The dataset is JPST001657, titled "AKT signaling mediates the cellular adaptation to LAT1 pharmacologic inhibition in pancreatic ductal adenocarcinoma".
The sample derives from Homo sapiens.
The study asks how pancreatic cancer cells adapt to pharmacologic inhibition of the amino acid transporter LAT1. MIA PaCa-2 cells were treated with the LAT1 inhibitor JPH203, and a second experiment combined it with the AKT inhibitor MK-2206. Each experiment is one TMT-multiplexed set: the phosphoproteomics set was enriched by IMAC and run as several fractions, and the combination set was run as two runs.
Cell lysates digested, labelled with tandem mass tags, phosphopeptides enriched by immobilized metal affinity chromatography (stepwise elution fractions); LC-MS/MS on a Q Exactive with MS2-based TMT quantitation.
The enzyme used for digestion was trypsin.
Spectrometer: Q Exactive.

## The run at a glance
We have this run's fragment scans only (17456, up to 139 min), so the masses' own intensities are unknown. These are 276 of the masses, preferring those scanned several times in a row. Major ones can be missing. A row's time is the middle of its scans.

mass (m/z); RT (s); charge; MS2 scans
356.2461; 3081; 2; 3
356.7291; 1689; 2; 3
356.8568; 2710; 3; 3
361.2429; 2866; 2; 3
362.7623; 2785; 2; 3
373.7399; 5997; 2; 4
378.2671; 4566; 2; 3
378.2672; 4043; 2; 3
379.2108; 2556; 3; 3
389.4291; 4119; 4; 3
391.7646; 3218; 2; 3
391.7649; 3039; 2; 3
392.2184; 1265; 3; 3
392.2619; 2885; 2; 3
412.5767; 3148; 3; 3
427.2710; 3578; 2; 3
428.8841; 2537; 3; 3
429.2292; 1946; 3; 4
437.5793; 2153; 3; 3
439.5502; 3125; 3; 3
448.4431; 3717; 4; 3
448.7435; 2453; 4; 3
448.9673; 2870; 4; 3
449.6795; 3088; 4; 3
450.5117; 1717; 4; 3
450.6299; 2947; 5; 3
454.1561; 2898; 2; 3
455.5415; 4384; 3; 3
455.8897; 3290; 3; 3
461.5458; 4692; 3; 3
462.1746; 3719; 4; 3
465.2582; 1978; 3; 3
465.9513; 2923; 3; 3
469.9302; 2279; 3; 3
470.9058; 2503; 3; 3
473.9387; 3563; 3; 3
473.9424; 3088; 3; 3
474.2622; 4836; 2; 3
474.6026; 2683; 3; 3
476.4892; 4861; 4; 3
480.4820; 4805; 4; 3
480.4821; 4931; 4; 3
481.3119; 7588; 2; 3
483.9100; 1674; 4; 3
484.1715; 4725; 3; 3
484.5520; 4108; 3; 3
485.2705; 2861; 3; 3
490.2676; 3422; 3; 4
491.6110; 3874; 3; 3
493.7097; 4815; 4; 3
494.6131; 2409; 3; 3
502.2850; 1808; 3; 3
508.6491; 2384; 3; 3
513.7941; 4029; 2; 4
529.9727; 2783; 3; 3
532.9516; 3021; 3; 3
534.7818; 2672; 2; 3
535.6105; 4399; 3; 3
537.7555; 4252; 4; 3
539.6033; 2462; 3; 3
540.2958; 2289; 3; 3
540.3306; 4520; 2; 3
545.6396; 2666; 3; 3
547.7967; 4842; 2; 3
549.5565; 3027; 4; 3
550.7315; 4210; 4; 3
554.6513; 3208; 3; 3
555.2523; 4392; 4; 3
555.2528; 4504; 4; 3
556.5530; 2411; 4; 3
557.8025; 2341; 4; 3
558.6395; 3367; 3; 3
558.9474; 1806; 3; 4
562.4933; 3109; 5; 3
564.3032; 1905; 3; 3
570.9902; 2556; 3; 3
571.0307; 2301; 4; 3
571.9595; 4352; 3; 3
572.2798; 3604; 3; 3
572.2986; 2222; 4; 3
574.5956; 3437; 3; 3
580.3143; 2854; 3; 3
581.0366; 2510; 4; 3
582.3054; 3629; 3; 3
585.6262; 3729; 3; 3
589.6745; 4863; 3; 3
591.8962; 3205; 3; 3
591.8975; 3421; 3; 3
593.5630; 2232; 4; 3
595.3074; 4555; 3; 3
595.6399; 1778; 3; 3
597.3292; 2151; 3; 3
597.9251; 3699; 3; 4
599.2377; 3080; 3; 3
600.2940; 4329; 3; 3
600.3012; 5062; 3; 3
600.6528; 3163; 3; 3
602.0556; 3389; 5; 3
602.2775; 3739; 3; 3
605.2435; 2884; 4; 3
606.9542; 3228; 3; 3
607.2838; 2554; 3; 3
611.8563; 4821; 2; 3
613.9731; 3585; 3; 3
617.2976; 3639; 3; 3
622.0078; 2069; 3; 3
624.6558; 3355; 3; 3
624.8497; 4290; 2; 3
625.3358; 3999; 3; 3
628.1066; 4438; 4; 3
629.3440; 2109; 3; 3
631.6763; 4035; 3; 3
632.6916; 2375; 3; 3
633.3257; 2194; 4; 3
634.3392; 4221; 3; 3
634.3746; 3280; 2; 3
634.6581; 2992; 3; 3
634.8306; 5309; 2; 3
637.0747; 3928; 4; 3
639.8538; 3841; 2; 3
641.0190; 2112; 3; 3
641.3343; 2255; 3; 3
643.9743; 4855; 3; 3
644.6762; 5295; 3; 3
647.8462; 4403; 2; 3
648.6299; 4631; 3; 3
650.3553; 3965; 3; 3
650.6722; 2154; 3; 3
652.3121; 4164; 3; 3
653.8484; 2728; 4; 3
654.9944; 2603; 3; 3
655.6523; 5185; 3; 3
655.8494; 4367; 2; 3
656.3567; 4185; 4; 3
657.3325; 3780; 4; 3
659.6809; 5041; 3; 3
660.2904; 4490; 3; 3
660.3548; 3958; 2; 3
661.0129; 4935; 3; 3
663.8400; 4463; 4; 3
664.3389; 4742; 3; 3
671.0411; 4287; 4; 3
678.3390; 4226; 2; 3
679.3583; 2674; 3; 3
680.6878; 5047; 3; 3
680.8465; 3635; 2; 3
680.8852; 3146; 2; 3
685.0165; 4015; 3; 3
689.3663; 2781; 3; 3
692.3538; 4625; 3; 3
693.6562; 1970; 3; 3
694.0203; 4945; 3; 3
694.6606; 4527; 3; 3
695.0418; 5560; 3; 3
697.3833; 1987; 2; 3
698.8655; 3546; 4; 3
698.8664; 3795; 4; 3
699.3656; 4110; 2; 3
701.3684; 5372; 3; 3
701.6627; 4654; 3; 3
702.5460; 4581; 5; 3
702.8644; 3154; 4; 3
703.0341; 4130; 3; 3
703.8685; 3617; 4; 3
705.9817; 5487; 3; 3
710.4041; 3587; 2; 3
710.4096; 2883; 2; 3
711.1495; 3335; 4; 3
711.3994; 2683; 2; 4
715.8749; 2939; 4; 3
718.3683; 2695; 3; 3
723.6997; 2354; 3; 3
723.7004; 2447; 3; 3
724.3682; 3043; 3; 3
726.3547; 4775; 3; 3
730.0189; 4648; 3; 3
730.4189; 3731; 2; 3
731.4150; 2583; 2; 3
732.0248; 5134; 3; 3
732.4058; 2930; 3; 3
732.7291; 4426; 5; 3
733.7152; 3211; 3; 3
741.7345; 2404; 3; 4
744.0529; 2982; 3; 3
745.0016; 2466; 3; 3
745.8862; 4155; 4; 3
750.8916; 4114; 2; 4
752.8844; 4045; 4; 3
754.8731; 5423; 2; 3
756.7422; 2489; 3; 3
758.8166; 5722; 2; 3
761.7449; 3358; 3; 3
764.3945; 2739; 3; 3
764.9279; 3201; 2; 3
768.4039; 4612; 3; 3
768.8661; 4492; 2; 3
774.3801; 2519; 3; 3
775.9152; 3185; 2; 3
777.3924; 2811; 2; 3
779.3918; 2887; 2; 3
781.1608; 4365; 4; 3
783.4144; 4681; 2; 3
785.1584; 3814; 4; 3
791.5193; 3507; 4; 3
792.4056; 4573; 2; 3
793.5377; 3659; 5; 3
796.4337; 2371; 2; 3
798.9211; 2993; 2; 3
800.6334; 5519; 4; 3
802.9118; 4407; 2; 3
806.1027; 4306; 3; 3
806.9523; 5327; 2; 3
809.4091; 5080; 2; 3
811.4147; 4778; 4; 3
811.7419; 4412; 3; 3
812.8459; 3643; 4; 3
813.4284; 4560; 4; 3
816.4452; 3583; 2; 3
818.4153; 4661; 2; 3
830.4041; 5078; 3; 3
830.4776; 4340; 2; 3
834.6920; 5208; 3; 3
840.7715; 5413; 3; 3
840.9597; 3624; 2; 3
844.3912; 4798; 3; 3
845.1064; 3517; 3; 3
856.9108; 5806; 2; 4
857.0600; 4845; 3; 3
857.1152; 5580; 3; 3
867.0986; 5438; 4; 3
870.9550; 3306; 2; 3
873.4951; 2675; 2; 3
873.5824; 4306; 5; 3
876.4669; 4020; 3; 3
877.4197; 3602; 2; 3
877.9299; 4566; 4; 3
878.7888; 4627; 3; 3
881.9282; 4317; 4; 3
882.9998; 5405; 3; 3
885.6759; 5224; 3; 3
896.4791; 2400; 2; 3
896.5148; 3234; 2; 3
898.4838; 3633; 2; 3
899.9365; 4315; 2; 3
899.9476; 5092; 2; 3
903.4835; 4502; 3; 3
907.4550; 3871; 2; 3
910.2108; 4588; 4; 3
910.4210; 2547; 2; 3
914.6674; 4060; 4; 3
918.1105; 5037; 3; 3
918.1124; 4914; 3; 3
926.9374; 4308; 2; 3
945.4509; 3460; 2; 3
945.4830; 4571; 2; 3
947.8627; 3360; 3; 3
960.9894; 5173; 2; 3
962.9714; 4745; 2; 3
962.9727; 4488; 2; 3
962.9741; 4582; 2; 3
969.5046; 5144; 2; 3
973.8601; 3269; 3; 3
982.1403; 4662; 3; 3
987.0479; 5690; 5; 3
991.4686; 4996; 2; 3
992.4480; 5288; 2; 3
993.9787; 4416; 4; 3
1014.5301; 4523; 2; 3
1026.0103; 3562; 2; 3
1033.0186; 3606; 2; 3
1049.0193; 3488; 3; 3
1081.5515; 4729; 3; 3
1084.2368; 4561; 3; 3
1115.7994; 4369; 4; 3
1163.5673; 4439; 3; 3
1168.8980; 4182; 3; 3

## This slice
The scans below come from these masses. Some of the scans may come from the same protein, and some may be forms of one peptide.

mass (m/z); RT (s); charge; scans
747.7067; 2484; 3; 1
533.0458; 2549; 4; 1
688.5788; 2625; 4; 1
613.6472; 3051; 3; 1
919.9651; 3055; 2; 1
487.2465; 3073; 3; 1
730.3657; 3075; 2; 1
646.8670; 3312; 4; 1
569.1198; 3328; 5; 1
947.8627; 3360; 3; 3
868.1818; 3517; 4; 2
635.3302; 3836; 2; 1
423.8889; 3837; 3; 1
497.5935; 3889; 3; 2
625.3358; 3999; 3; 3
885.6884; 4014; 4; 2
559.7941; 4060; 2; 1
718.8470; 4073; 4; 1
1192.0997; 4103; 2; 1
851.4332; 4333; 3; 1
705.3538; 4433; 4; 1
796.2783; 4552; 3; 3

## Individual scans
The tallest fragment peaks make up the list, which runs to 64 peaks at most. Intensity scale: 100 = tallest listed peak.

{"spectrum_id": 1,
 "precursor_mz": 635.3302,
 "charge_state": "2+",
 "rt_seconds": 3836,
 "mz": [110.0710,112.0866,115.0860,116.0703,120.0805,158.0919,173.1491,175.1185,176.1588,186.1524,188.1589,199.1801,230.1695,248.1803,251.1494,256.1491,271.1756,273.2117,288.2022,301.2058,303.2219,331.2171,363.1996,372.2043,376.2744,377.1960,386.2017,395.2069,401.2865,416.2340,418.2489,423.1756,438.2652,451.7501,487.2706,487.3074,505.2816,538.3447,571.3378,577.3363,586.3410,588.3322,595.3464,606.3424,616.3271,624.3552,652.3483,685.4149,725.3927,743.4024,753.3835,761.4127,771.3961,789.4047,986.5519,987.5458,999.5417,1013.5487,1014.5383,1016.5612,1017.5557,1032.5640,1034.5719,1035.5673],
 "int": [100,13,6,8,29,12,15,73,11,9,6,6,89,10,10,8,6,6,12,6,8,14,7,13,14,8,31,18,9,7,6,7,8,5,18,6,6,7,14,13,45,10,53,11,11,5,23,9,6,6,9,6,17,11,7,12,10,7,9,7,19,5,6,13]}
Interpreted peaks: H immonium at 110.0710, R-17 immonium at 112.0866, F immonium at 120.0805, y1-17 at 158.0919, y1 at 175.1185, whole tag at 230.1695, int(HL) at 251.1494, y2-17 at 271.1756, y2 at 288.2022, a1 at 303.2219, b1 at 331.2171, b5-98(2+) at 386.2017, y3 at 401.2865, b2 at 418.2489, b3-98 at 487.2706, y4 at 538.3447, p-98(2+) at 586.3410, y5 at 685.4149, b5-98 at 771.3961
Sequences that fit: {"(tmt)-TSS(ph)FHLLR": "95%"}

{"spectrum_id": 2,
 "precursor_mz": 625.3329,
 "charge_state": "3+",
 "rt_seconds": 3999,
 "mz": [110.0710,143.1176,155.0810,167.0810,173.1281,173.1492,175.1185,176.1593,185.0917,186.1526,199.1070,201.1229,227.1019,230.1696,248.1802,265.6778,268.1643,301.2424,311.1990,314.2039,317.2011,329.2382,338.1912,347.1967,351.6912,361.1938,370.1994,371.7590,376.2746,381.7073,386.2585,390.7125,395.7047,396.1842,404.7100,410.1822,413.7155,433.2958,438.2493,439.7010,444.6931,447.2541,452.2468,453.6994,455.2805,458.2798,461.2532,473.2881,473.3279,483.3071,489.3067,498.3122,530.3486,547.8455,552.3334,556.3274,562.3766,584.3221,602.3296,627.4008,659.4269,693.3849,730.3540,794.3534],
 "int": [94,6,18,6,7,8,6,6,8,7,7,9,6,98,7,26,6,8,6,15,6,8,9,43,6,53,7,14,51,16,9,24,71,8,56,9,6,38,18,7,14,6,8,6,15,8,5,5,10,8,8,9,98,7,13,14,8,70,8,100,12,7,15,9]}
Interpreted peaks: H immonium at 110.0710, int(PG) at 155.0810, whole tag at 230.1696, y3(2+) at 265.6778, a1 at 301.2424, y4(2+) at 314.2039, b1 at 329.2382, b5-18(2+) at 361.1938, b5(2+) at 370.1994, y1 at 376.2746, b2 at 386.2585, b6-98(2+) at 404.7100, y2 at 433.2958, b6-18(2+) at 444.6931, b6(2+) at 453.6994, b3-18 at 455.2805, b7-98(2+) at 461.2532, b3 at 473.2881, y3 at 530.3486, b4-18 at 584.3221, b4 at 602.3296, y4 at 627.4008
Sequences that fit: {"(tmt)-VGSEHS(ph)LLDPPGK(tmt)": "55%", "(tmt)-VGS(ph)EHSLLDPPGK(tmt)": "45%"}
The site of the modification is ambiguous.

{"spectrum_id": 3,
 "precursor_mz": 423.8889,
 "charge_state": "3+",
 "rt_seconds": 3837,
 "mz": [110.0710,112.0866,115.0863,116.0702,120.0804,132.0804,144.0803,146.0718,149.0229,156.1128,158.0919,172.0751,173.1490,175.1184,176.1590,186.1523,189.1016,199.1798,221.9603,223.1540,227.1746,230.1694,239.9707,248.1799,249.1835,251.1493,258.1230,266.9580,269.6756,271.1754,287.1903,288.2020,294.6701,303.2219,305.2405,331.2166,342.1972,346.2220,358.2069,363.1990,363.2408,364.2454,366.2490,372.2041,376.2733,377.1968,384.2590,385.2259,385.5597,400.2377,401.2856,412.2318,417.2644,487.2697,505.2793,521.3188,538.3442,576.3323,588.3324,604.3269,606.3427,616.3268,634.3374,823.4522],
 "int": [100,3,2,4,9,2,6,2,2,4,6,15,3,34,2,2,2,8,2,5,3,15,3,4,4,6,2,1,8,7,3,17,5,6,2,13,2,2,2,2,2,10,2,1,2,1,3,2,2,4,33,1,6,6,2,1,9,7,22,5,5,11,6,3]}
The same neutral mass as scan 1, in a different charge state and at about the same time. A modification may sit on another residue here, which would move the fragments between the two sites. Recurring here: that scan's b1, y1, y2, y3 and y4.
Interpreted peaks: H immonium at 110.0710, R-17 immonium at 112.0866, F immonium at 120.0804, y1-17 at 158.0919, y1 at 175.1184, int(LL-28) at 199.1798, int(HL-28) at 223.1540, int(LL) at 227.1746, whole tag at 230.1694, int(HL) at 251.1493, y4(2+) at 269.6756, y2-17 at 271.1754, y2 at 288.2020, a1 at 303.2219, b1 at 331.2166, y3-17 at 384.2590, b2-98 at 400.2377, y3 at 401.2856, b3-98 at 487.2697, y4-17 at 521.3188, y4 at 538.3442, b4-98 at 634.3374
Sequences that fit: {"(tmt)-TS(ph)SFHLLR": "65%", "(tmt)-TSS(ph)FHLLR": "30%"}
The site of the modification is ambiguous.

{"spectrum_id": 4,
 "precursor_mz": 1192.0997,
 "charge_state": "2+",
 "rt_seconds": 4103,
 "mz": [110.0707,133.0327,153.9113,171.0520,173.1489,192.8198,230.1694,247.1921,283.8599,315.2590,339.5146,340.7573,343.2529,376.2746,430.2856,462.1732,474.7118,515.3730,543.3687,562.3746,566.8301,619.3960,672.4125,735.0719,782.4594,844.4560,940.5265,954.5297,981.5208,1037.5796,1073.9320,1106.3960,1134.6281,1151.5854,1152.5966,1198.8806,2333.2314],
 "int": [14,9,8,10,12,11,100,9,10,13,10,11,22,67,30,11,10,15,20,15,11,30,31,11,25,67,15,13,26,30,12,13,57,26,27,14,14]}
Interpreted peaks: H immonium at 110.0707, whole tag at 230.1694, a1 at 315.2590, b1 at 343.2529, y1 at 376.2746, b2 at 430.2856, a3 at 515.3730, b3 at 543.3687, y3 at 562.3746, y4 at 619.3960, b4 at 672.4125, y5 at 782.4594, b6 at 844.4560, y7 at 940.5265, b7 at 981.5208, y8 at 1037.5796, y9 at 1134.6281, b9-98 at 1151.5854, b9-98 M+1 at 1152.5966
Sequences that fit: {"(tmt)-LSLEGDHST(ph)PPSAYGSVK(tmt)": "90%", "(tmt)-LSLEGDHS(ph)TPPSAYGSVK(tmt)": "10%"}
The site of the modification is ambiguous.

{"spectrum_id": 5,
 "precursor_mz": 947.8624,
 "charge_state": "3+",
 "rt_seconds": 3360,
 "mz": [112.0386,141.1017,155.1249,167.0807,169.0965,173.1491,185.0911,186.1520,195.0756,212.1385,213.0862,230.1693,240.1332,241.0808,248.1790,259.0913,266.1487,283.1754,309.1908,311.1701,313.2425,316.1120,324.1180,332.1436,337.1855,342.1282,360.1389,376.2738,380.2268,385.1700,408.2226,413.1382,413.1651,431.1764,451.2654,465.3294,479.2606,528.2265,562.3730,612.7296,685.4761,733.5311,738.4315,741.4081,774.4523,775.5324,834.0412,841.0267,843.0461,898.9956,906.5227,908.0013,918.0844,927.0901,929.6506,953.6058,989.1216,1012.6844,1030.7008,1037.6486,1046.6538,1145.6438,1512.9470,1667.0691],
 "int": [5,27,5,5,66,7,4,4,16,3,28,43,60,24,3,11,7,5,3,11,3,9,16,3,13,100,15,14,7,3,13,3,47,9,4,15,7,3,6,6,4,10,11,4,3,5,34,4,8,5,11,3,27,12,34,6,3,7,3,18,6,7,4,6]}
Interpreted peaks: int(AP-28) at 141.1017, int(AP) at 169.0965, whole tag at 230.1693, int(APA) at 240.1332, b2-18 at 241.0808, b2 at 259.0913, int(PAP) at 266.1487, int(APAA) at 311.1701, a3 at 332.1436, int(PAAP) at 337.1855, b3-18 at 342.1282, b3 at 360.1389, y1 at 376.2738, int(PAAPA) at 408.2226, b4-18 at 413.1651, b4 at 431.1764, y4(2+) at 465.3294, int(PAAPAA) at 479.2606, b5 at 528.2265, y6-98(2+) at 685.4761, y2 at 733.5311, y9-98(2+) at 834.0412, y11-98(2+) at 918.0844, y4 at 929.6506, y12-98(2+) at 953.6058, y13-98(2+) at 989.1216, y5-98 at 1012.6844, y14-98(2+) at 1037.6486, y9-98 at 1667.0691
Sequences that fit: {"(ac)-SETAPAAPAAPAPAEK(tmt)T(ph)PVK(tmt)K(tmt)": "99%"}

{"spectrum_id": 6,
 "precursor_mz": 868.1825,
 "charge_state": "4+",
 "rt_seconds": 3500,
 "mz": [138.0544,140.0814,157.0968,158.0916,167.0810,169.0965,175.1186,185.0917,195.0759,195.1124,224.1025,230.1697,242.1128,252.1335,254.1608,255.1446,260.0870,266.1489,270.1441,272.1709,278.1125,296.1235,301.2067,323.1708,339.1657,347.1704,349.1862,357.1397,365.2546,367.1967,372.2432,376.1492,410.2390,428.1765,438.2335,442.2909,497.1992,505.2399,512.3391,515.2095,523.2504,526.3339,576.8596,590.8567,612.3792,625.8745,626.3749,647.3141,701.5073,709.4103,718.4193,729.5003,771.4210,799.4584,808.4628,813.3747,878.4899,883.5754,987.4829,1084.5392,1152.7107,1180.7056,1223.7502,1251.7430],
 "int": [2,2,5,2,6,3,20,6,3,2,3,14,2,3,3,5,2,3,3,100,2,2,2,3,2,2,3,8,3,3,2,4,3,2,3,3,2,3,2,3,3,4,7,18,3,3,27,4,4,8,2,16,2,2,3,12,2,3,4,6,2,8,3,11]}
Interpreted peaks: int(SP-28) at 157.0968, y1-17 at 158.0916, int(SP-18) at 167.0810, int(PA) at 169.0965, y1 at 175.1186, int(SP) at 185.0917, int(PP) at 195.1124, int(PSG-18) at 224.1025, whole tag at 230.1697, int(PSG) at 242.1128, int(PGP) at 252.1335, y2-18 at 254.1608, y2-17 at 255.1446, int(SGD) at 260.0870, int(PPA) at 266.1489, int(PTA) at 270.1441, y2 at 272.1709, b1 at 301.2067, int(PGPA) at 323.1708, int(PSGD) at 357.1397, b3(2+) at 365.2546, int(PPAT) at 367.1967, b2 at 372.2432, int(PYD) at 376.1492, int(PSGDA) at 428.1765, int(PPATA) at 438.2335, b5(2+) at 442.2909, int(K(tmt)PG) at 512.3391, int(PSGDAS) at 515.2095, int(PGPAEA) at 523.2504, b7(2+) at 526.3339, b8(2+) at 590.8567, b9(2+) at 626.3749, y5 at 647.3141, a3 at 701.5073, b11-98(2+) at 709.4103, b3 at 729.5003, b13-98(2+) at 808.4628, b5 at 883.5754, y9 at 987.4829, y10 at 1084.5392, a8 at 1152.7107, b8 at 1180.7056, a9 at 1223.7502, b9 at 1251.7430
Sequences that fit: {"(tmt)-AAK(tmt)PGPAEAPS(ph)PTASPSGDASPPATAPYDPR": "65%", "(tmt)-AAK(tmt)PGPAEAPSPTASPSGDAS(ph)PPATAPYDPR": "10%", "(tmt)-AAK(tmt)PGPAEAPSPTAS(ph)PSGDASPPATAPYDPR": "5%", "(tmt)-AAK(tmt)PGPAEAPSPT(ph)ASPSGDASPPATAPYDPR": "5%"}
The site of the modification is ambiguous.

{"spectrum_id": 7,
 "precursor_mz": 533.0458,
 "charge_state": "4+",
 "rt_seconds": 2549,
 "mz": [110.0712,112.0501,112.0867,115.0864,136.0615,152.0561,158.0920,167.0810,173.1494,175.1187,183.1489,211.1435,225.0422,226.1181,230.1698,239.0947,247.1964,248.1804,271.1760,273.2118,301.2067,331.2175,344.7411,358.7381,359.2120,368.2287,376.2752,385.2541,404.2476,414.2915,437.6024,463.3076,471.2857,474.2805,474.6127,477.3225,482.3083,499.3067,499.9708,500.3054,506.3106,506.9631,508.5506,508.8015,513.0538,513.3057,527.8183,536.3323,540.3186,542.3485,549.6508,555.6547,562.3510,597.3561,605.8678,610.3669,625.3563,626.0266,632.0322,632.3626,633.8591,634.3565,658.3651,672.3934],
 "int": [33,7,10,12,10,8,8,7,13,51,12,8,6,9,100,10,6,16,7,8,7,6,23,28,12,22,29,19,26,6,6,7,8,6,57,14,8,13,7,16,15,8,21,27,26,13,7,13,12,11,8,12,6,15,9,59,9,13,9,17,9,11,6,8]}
Interpreted peaks: R-17 immonium at 112.0867, y1-17 at 158.0920, y1 at 175.1187, whole tag at 230.1698, y2-17 at 271.1760, a1 at 331.2175, b2(2+) at 358.7381, b1 at 359.2120, y3-17 at 368.2287, y3 at 385.2541, b7(3+) at 404.2476, b5(2+) at 499.3067, p-98(4+) at 508.5506, p-98(4+) M+1 at 508.8015, b6(2+) at 527.8183, b7-17(2+) at 597.3561, b7(2+) at 605.8678, y5 at 610.3669, y12-98(2+) at 658.3651
Sequences that fit: {"(tmt)-EK(tmt)PPSGRQT(ph)PQPLR": "98%"}

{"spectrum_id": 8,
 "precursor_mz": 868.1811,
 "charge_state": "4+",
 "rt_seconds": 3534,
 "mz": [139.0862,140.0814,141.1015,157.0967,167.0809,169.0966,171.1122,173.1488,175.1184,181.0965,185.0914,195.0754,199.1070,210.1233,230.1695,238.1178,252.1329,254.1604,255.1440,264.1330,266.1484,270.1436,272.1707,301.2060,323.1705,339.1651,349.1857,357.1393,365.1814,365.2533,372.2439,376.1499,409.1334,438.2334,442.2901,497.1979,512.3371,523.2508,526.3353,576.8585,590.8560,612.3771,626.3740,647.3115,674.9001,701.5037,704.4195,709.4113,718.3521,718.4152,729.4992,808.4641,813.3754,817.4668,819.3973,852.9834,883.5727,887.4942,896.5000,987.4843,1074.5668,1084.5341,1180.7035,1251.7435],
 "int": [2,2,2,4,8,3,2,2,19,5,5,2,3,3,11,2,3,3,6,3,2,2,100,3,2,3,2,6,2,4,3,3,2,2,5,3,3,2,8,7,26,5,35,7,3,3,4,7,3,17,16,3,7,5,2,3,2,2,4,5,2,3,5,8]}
Interpreted peaks: int(PA-28) at 141.1015, int(PS-28) at 157.0967, int(PS-18) at 167.0809, int(PA) at 169.0966, int(PT-28) at 171.1122, y1 at 175.1184, int(PT-18) at 181.0965, int(PS) at 185.0914, int(PT) at 199.1070, whole tag at 230.1695, int(PGP) at 252.1329, y2-18 at 254.1604, y2-17 at 255.1440, int(PPA) at 266.1484, int(PTA) at 270.1436, y2 at 272.1707, b1 at 301.2060, int(PGPA) at 323.1705, int(PSGD) at 357.1393, b3(2+) at 365.2533, b2 at 372.2439, int(PYD) at 376.1499, int(PPATA) at 438.2334, b5(2+) at 442.2901, int(K(tmt)PG) at 512.3371, int(PGPAEA) at 523.2508, b7(2+) at 526.3353, b8(2+) at 590.8560, b9(2+) at 626.3740, y5 at 647.3115, b10(2+) at 674.9001, a3 at 701.5037, b11-18(2+) at 709.4113, y6 at 718.3521, b11(2+) at 718.4152, b3 at 729.4992, b13-18(2+) at 808.4641, b13(2+) at 817.4668, y7 at 819.3973, b14(2+) at 852.9834, b5 at 883.5727, b15-18(2+) at 887.4942, b15(2+) at 896.5000, y9 at 987.4843, b19(2+) at 1074.5668, y10 at 1084.5341, b8 at 1180.7035, b9 at 1251.7435
Sequences that fit: {"(tmt)-AAK(tmt)PGPAEAPSPTASPSGDAS(ph)PPATAPYDPR": "90%", "(tmt)-AAK(tmt)PGPAEAPSPTAS(ph)PSGDASPPATAPYDPR": "5%"}
The site of the modification is ambiguous.

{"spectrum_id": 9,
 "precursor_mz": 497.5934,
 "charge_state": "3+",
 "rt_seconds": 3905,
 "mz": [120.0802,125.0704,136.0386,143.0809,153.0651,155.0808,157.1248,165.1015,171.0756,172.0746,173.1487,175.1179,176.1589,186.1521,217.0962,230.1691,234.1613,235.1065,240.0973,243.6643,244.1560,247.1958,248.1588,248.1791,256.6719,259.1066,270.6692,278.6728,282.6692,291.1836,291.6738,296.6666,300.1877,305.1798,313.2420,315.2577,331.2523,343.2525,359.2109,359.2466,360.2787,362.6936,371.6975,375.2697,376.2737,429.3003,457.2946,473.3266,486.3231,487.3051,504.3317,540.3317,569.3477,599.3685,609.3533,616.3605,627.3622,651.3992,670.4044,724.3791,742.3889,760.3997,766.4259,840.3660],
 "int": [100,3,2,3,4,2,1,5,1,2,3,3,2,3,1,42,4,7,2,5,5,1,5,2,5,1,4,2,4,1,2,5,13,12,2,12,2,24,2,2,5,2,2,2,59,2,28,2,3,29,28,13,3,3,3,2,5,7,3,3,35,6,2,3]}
Interpreted peaks: F immonium at 120.0802, whole tag at 230.1691, y2-17(2+) at 244.1560, a1 at 315.2577, b1 at 343.2525, y1-17 at 359.2466, y1 at 376.2737, a2 at 429.3003, b2 at 457.2946, y2-18 at 486.3231, y2-17 at 487.3051, y2 at 504.3317, b3-98 at 540.3317, b4-98 at 627.3622, y3 at 651.3992, b5-98 at 742.3889, y4 at 766.4259, b5 at 840.3660
Sequences that fit: {"(tmt)-LNT(ph)SDFQK(tmt)": "95%"}

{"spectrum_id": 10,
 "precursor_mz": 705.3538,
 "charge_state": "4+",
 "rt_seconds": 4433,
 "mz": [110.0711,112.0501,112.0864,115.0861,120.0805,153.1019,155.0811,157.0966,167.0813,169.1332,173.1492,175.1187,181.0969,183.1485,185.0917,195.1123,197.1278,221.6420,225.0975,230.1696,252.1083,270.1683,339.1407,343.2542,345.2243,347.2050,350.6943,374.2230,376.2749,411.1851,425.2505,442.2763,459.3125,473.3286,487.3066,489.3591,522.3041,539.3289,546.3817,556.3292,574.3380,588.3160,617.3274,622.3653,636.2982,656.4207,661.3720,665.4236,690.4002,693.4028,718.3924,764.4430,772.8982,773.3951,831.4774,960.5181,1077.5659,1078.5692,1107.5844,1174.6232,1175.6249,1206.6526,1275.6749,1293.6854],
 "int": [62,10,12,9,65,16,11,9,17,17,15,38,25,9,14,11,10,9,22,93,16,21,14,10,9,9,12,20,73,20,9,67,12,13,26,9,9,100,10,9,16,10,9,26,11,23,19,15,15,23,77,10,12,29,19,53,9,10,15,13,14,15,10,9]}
Interpreted peaks: nothing assigned
Sequences that fit: no reliable match

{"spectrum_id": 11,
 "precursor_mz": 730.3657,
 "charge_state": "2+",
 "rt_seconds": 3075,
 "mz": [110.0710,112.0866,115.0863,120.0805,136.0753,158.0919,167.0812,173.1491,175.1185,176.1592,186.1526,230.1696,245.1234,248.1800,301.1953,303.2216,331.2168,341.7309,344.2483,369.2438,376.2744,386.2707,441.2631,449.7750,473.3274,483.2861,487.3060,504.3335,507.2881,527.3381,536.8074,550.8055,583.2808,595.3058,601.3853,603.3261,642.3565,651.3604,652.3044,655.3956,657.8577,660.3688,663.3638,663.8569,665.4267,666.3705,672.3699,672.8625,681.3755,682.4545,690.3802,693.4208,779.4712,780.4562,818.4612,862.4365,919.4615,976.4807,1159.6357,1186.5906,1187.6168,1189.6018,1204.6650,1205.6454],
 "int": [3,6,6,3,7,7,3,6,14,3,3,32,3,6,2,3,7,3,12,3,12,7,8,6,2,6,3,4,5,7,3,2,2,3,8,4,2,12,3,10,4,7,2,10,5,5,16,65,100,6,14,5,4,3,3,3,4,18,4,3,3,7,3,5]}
Interpreted peaks: R-17 immonium at 112.0866, F immonium at 120.0805, y1-17 at 158.0919, y1 at 175.1185, whole tag at 230.1696, y2-17 at 245.1234, b1 at 386.2707, b3-17 at 483.2861, b8-98(2+) at 507.2881, b9-98(2+) at 550.8055, y5 at 583.2808, y6-98 at 652.3044, p-98(2+) at 681.3755, b5-17 at 693.4208, b6-98 at 779.4712, y8-98 at 862.4365, y9-98 at 919.4615, y10-98 at 976.4807, b10-98 at 1187.6168
Sequences that fit: {"(tmt)-RGGPIS(ph)FSSSR": "55%", "(tmt)-RGGPISFS(ph)SSR": "35%", "(tmt)-RGGPISFSS(ph)SR": "5%"}
The site of the modification is ambiguous.

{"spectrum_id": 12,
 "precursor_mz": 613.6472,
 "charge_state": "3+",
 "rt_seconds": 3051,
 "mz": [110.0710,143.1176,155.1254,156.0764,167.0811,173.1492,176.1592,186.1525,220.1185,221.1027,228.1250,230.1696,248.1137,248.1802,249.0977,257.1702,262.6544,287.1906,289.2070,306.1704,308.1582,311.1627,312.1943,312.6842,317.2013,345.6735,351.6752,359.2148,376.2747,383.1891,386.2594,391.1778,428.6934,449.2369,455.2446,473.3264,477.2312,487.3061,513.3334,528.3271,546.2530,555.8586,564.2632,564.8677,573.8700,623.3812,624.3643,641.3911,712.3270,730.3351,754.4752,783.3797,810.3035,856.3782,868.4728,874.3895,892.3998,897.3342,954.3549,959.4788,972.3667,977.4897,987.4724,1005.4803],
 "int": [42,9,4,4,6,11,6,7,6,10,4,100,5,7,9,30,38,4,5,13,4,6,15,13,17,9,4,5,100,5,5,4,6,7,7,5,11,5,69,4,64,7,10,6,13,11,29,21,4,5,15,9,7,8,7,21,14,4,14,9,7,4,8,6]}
Interpreted peaks: H immonium at 110.0710, whole tag at 230.1696, y2(2+) at 257.1702, a1 at 289.2070, y3-17(2+) at 312.6842, b1 at 317.2013, y1 at 376.2747, a2 at 449.2369, b2 at 477.2312, y2 at 513.3334, b3-98 at 546.2530, y3-18 at 623.3812, y3-17 at 624.3643, y3 at 641.3911, b5-98 at 730.3351, y4 at 754.4752, b5-18 at 810.3035, b7-98 at 874.3895, b6-18 at 897.3342, b7-18 at 954.3549, b7 at 972.3667, b8-98 at 987.4724
Sequences that fit: {"(tmt)-SC(cam)S(ph)PSSGIIQHK(tmt)": "80%", "(tmt)-SC(cam)SPS(ph)SGIIQHK(tmt)": "20%"}
The site of the modification is ambiguous.

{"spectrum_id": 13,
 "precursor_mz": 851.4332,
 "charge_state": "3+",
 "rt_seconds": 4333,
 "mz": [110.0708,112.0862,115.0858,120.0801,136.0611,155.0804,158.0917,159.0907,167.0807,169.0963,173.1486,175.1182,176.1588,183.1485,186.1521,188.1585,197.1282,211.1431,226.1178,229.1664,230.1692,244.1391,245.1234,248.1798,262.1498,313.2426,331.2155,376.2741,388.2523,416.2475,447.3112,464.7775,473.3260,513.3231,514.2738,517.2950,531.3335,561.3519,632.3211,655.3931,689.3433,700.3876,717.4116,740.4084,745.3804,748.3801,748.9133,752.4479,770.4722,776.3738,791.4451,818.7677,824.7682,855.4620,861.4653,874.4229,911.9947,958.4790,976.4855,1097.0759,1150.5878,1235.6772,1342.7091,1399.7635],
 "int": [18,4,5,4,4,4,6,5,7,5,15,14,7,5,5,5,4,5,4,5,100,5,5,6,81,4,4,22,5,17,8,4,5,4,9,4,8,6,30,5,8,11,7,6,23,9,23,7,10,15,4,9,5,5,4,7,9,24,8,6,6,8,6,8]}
Interpreted peaks: R-17 immonium at 112.0862, y1-17 at 158.0917, W immonium at 159.0907, int(PA) at 169.0963, y1 at 175.1182, int(PL-28) at 183.1485, int(PL) at 211.1431, whole tag at 230.1692, y2-18 at 244.1391, y2-17 at 245.1234, y2 at 262.1498, a1 at 388.2523, b1 at 416.2475, b2 at 517.2950, b3 at 632.3211, int(PAK(tmt)E) at 655.3931, b4 at 689.3433, y11(2+) at 700.3876, y7 at 745.3804, a5 at 748.3801, y12(2+) at 748.9133, int(PPAK(tmt)E) at 752.4479, b5 at 776.3738, p-98(3+) at 818.7677, b12-98(2+) at 855.4620, y8 at 874.4229, y16-98(2+) at 911.9947, b7-98 at 958.4790, b17-98(2+) at 1097.0759, y11 at 1399.7635
Sequences that fit: {"(tmt)-WTDGSLS(ph)PPAK(tmt)EPLASDSR": "98%"}

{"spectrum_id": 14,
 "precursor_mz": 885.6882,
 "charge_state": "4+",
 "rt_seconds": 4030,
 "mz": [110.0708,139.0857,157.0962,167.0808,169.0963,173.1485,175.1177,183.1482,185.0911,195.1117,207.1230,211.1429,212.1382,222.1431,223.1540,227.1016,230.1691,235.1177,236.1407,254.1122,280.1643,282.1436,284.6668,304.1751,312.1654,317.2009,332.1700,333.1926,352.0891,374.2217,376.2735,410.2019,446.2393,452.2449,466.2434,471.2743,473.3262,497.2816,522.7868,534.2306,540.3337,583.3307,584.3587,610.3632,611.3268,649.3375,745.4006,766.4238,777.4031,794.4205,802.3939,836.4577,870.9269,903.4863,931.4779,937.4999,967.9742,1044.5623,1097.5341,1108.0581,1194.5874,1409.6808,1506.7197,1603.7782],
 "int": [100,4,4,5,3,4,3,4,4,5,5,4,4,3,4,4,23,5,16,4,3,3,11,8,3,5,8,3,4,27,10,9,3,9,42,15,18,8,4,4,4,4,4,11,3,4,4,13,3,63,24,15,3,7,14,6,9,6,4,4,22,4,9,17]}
Interpreted peaks: H immonium at 110.0708, int(PS-28) at 157.0962, int(PS-18) at 167.0808, int(PA) at 169.0963, y1 at 175.1177, int(LP-28) at 183.1482, int(PS) at 185.0911, int(PP) at 195.1117, int(PH-28) at 207.1230, int(LP) at 211.1429, int(PE) at 227.1016, whole tag at 230.1691, int(PH) at 235.1177, int(PPS) at 282.1436, y3-17 at 312.1654, b1 at 317.2009, int(PPH) at 332.1700, int(PSS(ph)) at 352.0891, b2 at 374.2217, int(PPSQ) at 410.2019, b7(2+) at 466.2434, b3 at 471.2743, y5 at 497.2816, b8(2+) at 522.7868, y6 at 610.3632, b11-98(2+) at 649.3375, a6 at 766.4238, b6 at 794.4205, y15(2+) at 802.3939, y8 at 836.4577, y16(2+) at 870.9269, a7 at 903.4863, b7 at 931.4779, y9 at 937.4999, y18(2+) at 967.9742, b8 at 1044.5623, y10 at 1097.5341, y11 at 1194.5874, y13 at 1409.6808, y14 at 1506.7197, y15 at 1603.7782
Sequences that fit: {"(tmt)-SGPPPEHLPSS(ph)PLPPHPPSQPC(cam)TPELPAGPR": "75%", "(tmt)-SGPPPEHLPS(ph)SPLPPHPPSQPC(cam)TPELPAGPR": "20%"}
The site of the modification is ambiguous.

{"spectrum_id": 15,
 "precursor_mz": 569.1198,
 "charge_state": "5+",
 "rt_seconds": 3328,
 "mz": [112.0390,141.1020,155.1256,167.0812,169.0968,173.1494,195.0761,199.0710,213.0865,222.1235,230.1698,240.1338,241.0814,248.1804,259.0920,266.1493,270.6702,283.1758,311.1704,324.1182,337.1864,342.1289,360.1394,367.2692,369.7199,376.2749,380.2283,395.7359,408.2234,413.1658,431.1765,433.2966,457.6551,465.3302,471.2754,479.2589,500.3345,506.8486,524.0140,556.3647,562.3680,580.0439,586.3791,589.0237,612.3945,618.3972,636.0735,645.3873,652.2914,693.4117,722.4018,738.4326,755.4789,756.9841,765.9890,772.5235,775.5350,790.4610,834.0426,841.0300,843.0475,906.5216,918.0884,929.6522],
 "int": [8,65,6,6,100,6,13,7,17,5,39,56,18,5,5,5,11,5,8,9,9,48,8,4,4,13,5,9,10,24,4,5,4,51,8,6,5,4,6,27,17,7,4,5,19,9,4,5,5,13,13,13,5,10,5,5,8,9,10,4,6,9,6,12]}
Same neutral mass as scan 5, in a different charge state. The peaks in common include that scan's b2, b3, b4, y1, y4 and y4(2+).
Interpreted peaks: whole tag at 230.1698, int(APA) at 240.1338, b2-18 at 241.0814, b2 at 259.0920, int(PAP) at 266.1493, int(APAA) at 311.1704, int(PAAP) at 337.1864, b3-18 at 342.1289, b3 at 360.1394, y2(2+) at 367.2692, y1 at 376.2749, int(PAAPA) at 408.2234, b4-18 at 413.1658, b4 at 431.1765, y4(2+) at 465.3302, int(PAAPAA) at 479.2589, y5-98(2+) at 506.8486, y9(3+) at 589.0237, b7-18 at 652.2914, y9-98(2+) at 834.0426, y11-98(2+) at 918.0884, y4 at 929.6522
Sequences that fit: {"(ac)-SETAPAAPAAPAPAEK(tmt)T(ph)PVK(tmt)K(tmt)": "90%"}

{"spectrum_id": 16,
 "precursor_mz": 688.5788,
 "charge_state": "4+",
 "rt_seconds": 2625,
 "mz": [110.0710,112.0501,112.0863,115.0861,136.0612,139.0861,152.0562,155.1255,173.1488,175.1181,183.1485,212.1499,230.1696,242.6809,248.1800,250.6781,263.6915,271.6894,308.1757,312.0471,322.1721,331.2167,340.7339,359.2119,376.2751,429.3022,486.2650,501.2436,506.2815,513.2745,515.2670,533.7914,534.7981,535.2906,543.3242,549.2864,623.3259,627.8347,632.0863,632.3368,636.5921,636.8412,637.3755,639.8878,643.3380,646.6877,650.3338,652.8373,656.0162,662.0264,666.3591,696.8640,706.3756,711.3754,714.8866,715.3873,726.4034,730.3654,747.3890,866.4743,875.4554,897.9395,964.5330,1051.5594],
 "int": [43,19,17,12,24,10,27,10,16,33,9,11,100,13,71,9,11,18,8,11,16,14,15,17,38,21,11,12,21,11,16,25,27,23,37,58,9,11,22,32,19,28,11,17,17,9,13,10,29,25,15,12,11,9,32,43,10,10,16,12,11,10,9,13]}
Interpreted peaks: H immonium at 110.0710, R-17 immonium at 112.0863, y1 at 175.1181, whole tag at 230.1696, b3(2+) at 322.1721, a1 at 331.2167, b1 at 359.2119, y9(2+) at 486.2650, b2 at 506.2815, y10(2+) at 534.7981, y5 at 543.3242, b8-98(2+) at 549.2864, int(PGSQRP) at 623.3259, b3 at 643.3380, b4 at 730.3654, y10-17 at 1051.5594
Sequences that fit: {"(tmt)-EFHSAGRT(ph)PPM(ox)M(ox)PGSQRPLSAR": "80%", "(tmt)-EFHS(ph)AGRTPPM(ox)M(ox)PGSQRPLSAR": "10%"}
The site of the modification is ambiguous.

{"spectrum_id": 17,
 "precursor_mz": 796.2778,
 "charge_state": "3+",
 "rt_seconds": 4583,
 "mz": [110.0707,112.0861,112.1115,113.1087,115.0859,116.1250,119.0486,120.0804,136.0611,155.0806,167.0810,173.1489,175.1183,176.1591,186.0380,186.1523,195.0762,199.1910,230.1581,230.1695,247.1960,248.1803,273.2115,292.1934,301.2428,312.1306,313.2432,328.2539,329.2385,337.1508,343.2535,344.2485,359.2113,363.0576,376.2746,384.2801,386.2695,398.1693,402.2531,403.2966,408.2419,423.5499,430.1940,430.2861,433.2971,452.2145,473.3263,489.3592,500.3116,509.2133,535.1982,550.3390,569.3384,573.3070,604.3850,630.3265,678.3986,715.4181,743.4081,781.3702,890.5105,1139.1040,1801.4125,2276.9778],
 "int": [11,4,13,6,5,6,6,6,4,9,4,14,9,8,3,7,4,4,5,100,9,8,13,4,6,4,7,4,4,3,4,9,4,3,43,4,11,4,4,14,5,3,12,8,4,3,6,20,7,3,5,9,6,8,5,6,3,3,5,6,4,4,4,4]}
Interpreted peaks: nothing assigned
Sequences that fit: no peptide assigned

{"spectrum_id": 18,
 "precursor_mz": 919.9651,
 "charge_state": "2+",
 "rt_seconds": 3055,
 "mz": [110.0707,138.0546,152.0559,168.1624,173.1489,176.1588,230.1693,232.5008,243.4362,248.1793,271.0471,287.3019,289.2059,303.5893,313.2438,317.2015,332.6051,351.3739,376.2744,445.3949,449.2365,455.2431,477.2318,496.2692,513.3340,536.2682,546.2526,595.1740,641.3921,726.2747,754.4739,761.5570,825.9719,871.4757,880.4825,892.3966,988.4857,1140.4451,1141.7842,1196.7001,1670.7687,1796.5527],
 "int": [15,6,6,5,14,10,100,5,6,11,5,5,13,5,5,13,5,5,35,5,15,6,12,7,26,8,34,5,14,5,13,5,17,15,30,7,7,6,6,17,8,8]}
Interpreted peaks: H immonium at 110.0707, whole tag at 230.1693, a1 at 289.2059, b1 at 317.2015, y1 at 376.2744, a2 at 449.2365, b2 at 477.2318, y2 at 513.3340, b3-98 at 546.2526, y3 at 641.3921, y4 at 754.4739
Sequences that fit: {"(tmt)-SC(cam)S(ph)PSSGIIQHK(tmt)": "90%"}

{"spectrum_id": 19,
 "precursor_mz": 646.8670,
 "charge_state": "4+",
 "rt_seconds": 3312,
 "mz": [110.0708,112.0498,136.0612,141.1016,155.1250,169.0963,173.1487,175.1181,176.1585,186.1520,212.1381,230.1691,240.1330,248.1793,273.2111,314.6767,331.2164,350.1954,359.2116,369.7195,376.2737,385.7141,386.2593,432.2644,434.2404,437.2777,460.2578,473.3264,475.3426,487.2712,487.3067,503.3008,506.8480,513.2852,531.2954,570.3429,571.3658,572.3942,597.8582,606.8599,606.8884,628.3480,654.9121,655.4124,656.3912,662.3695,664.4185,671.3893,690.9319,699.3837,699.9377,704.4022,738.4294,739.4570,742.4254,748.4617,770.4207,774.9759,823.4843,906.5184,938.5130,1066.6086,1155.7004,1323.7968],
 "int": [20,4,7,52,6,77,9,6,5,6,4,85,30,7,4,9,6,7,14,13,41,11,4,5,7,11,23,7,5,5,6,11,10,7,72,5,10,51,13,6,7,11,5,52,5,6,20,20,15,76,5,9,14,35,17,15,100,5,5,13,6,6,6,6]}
Interpreted peaks: int(AP-28) at 141.1016, int(AP) at 169.0963, whole tag at 230.1691, int(APA) at 240.1330, a1 at 331.2164, b1 at 359.2116, y1 at 376.2737, a2 at 432.2644, b2 at 460.2578, y2 at 475.3426, int(EK(tmt)) at 487.3067, a3 at 503.3008, y5-98(2+) at 506.8480, b3-18 at 513.2852, b3 at 531.2954, y6-98(2+) at 571.3658, y3 at 572.3942, y7-98(2+) at 606.8884, b4 at 628.3480, y8-98(2+) at 655.4124, a5 at 671.3893, y9-98(2+) at 690.9319, b5 at 699.3837, y8(2+) at 704.4022, y10-98(2+) at 739.4570, a6 at 742.4254, b6 at 770.4207, y11-98(2+) at 774.9759, int(PAPAEK(tmt)) at 823.4843, b8 at 938.5130
Sequences that fit: {"(tmt)-ETAPAAPAAPAPAEK(tmt)T(ph)PVK(tmt)": "99%"}

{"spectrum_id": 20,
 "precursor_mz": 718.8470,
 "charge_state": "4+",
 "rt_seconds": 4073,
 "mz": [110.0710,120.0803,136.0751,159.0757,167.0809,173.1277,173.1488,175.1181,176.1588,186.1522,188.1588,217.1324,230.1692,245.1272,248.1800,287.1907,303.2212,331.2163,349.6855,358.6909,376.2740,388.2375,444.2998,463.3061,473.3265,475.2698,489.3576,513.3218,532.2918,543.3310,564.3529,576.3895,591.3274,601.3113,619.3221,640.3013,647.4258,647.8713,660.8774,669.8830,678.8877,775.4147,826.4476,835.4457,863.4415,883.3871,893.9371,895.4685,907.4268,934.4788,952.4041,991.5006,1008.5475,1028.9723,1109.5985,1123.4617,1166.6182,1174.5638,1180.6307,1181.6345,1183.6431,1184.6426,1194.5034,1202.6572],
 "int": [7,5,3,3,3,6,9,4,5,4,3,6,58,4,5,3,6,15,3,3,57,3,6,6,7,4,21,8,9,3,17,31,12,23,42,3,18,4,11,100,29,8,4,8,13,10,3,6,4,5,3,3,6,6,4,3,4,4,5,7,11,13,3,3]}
Interpreted peaks: F immonium at 120.0803, int(AS) at 159.0757, int(PF-28) at 217.1324, whole tag at 230.1692, int(PF) at 245.1272, a1 at 303.2212, b1 at 331.2163, y1 at 376.2740, b2 at 388.2375, b3 at 475.2698, y2 at 489.3576, b4 at 532.2918, y3 at 576.3895, a5 at 591.3274, b5-18 at 601.3113, b5 at 619.3221, int(PAREGE) at 640.3013, y4 at 647.4258, a7 at 835.4457, b7 at 863.4415, b16-17(2+) at 883.3871, b17-98(2+) at 907.4268, b8 at 934.4788, b9 at 991.5006, b19-98(2+) at 1028.9723, b11-98 at 1174.5638
Sequences that fit: {"(tmt)-TGSGSPFAGNS(ph)PAREGEQDAASLK(tmt)": "90%"}

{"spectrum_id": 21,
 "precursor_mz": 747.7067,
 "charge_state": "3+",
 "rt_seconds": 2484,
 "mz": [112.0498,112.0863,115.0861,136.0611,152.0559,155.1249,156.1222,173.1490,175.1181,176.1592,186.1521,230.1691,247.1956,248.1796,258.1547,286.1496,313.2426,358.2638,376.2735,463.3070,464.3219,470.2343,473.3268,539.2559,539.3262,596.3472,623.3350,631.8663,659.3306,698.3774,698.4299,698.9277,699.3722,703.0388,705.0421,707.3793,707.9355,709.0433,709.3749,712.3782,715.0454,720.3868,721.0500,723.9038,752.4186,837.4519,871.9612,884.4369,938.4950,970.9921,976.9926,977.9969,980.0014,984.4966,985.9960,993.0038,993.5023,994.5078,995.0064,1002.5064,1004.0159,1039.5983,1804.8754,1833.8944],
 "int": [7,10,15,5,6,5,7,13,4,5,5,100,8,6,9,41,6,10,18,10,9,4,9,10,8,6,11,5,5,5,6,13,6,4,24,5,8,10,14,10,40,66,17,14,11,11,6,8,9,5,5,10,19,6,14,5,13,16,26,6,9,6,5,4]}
Interpreted peaks: R-17 immonium at 112.0863, whole tag at 230.1691, a2 at 258.1547, b2 at 286.1496, y1-18 at 358.2638, y1 at 376.2735, y2 at 463.3070, b4 at 470.2343, b5-98 at 539.2559, y5(2+) at 539.3262, y6(2+) at 596.3472, y3 at 623.3350, y7(2+) at 631.8663, b12-98(2+) at 712.3782, p-98(3+) at 715.0454, y4 at 720.3868, y9(2+) at 723.9038, y10(2+) at 752.4186, y12-98(2+) at 837.4519, b15-98(2+) at 884.4369
Sequences that fit: {"(ac)-SRPSS(ph)TGPSANK(tmt)PC(cam)SK(tmt)": "65%", "(ac)-SRPSST(ph)GPSANK(tmt)PC(cam)SK(tmt)": "30%"}
The site of the modification is ambiguous.

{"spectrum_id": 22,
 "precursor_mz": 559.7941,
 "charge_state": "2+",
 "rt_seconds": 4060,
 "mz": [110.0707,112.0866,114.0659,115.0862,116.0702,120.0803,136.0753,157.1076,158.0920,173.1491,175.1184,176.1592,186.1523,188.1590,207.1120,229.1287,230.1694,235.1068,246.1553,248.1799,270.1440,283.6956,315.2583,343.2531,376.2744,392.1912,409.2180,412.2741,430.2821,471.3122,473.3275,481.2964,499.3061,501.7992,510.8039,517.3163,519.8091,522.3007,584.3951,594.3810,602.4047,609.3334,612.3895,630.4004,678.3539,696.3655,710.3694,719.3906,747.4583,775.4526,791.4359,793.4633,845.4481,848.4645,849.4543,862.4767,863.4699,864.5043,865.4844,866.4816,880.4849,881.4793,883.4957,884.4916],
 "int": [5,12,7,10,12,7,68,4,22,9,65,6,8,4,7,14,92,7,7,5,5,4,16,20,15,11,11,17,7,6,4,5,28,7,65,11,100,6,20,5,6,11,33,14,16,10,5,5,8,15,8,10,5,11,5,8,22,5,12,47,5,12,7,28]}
Interpreted peaks: R-17 immonium at 112.0866, Y immonium at 136.0753, y1-18 at 157.1076, y1-17 at 158.0920, y1 at 175.1184, int(YA-28) at 207.1120, y2-17 at 229.1287, whole tag at 230.1694, int(YA) at 235.1068, y2 at 246.1553, a1 at 315.2583, b1 at 343.2531, y3-17 at 392.1912, y3 at 409.2180, b2-98 at 412.2741, b3-98 at 499.3061, p-98(2+) at 510.8039, y4 at 522.3007, y5 at 609.3334, b4-98 at 612.3895, y6-98 at 678.3539, b4 at 710.3694, b5-98 at 775.4526
Sequences that fit: {"(tmt)-IS(ph)SIYAR": "85%", "(tmt)-ISS(ph)IYAR": "15%"}
The site of the modification is ambiguous.

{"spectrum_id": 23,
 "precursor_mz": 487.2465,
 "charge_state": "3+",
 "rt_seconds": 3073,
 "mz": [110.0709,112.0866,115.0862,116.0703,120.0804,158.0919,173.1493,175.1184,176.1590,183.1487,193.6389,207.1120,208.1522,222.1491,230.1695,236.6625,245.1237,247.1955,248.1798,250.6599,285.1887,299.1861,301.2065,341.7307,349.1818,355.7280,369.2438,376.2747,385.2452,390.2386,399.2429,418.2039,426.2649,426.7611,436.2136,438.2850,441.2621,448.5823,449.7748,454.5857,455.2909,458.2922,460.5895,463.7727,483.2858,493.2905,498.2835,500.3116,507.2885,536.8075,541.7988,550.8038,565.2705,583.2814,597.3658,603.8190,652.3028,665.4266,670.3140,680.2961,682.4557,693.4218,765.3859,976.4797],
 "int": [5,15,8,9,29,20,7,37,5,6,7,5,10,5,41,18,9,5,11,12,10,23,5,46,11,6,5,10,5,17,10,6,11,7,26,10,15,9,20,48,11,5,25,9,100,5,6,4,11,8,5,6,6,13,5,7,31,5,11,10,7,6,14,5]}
Interpreted peaks: R-17 immonium at 112.0866, F immonium at 120.0804, y1-17 at 158.0919, y1 at 175.1184, b1(2+) at 193.6389, b2(2+) at 222.1491, whole tag at 230.1695, y2-17 at 245.1237, b3(2+) at 250.6599, b4(2+) at 299.1861, y3 at 349.1818, b5(2+) at 355.7280, b6-98(2+) at 390.2386, y4-18 at 418.2039, b2-17 at 426.2649, y4 at 436.2136, p-98(3+) at 454.5857, b7-98(2+) at 463.7727, b3-17 at 483.2858, b3 at 500.3116, b8-98(2+) at 507.2885, b9-98(2+) at 550.8038, y5-18 at 565.2705, y5 at 583.2814, b4 at 597.3658, y6-98 at 652.3028, b5-17 at 693.4218, y7-98 at 765.3859, y10-98 at 976.4797
Sequences that fit: {"(tmt)-RGGPIS(ph)FSSSR": "99%"}

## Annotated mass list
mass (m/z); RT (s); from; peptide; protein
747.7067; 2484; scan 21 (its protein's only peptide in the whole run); (ac)-SRPSS(ph)TGPSANK(tmt)PC(cam)SK(tmt) (site uncertain); SIAH2 (rests on one peptide)
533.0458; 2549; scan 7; (tmt)-EK(tmt)PPSGRQT(ph)PQPLR; ARHGAP21
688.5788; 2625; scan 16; (tmt)-EFHSAGRT(ph)PPM(ox)M(ox)PGSQRPLSAR (site uncertain); ERBIN
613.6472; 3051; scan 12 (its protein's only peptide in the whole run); (tmt)-SC(cam)S(ph)PSSGIIQHK(tmt) (site uncertain); ZNF655 (rests on one peptide)
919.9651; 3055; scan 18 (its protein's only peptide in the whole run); (tmt)-SC(cam)S(ph)PSSGIIQHK(tmt); ZNF655 (rests on one peptide)
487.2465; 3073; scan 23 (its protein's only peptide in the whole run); (tmt)-RGGPIS(ph)FSSSR; MYH10 (rests on one peptide)
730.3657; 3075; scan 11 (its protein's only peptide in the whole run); (tmt)-RGGPIS(ph)FSSSR (site uncertain); MYH10 (rests on one peptide)
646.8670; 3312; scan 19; (tmt)-ETAPAAPAAPAPAEK(tmt)T(ph)PVK(tmt); H1-4
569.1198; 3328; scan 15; (ac)-SETAPAAPAAPAPAEK(tmt)T(ph)PVK(tmt)K(tmt); H1-4
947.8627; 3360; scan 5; (ac)-SETAPAAPAAPAPAEK(tmt)T(ph)PVK(tmt)K(tmt); H1-4
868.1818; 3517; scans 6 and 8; (tmt)-AAK(tmt)PGPAEAPSPTASPSGDAS(ph)PPATAPYDPR (site uncertain); ZC3H4
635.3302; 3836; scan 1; (tmt)-TSS(ph)FHLLR; PRR12
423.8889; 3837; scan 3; (tmt)-TS(ph)SFHLLR (site uncertain); PRR12
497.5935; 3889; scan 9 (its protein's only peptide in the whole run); (tmt)-LNT(ph)SDFQK(tmt); AKT1S1 (rests on one peptide)
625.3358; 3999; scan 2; (tmt)-VGSEHS(ph)LLDPPGK(tmt) (site uncertain); ERBIN
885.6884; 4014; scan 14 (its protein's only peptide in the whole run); (tmt)-SGPPPEHLPSS(ph)PLPPHPPSQPC(cam)TPELPAGPR (site uncertain); KIF18B (rests on one peptide)
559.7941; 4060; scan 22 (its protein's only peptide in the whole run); (tmt)-IS(ph)SIYAR (site uncertain); SMC1A (rests on one peptide)
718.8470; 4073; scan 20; (tmt)-TGSGSPFAGNS(ph)PAREGEQDAASLK(tmt); ZC3H4
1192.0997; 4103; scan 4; (tmt)-LSLEGDHST(ph)PPSAYGSVK(tmt) (site uncertain); ANXA2 (or a close relative)
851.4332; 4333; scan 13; (tmt)-WTDGSLS(ph)PPAK(tmt)EPLASDSR; ARHGEF11
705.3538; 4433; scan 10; no label; -
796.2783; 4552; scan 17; no label; -

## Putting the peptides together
- Scans 2 and 16: 2 peptides of Erbin (ERBIN, Q96RT1). These scans cover residues 1109-1130 and 1177-1189 of its 1412 residues.
- Scans 5, 15 and 19: 2 peptides of Histone H1.4 (H1-4, P10412). These scans cover residues 2-22 of its 219 residues.
- Scans 6, 8 and 20: 2 peptides of Zinc finger CCCH domain-containing protein 4 (ZC3H4, Q9UPT8). These scans cover residues 1094-1124 and 1265-1288 of its 1303 residues.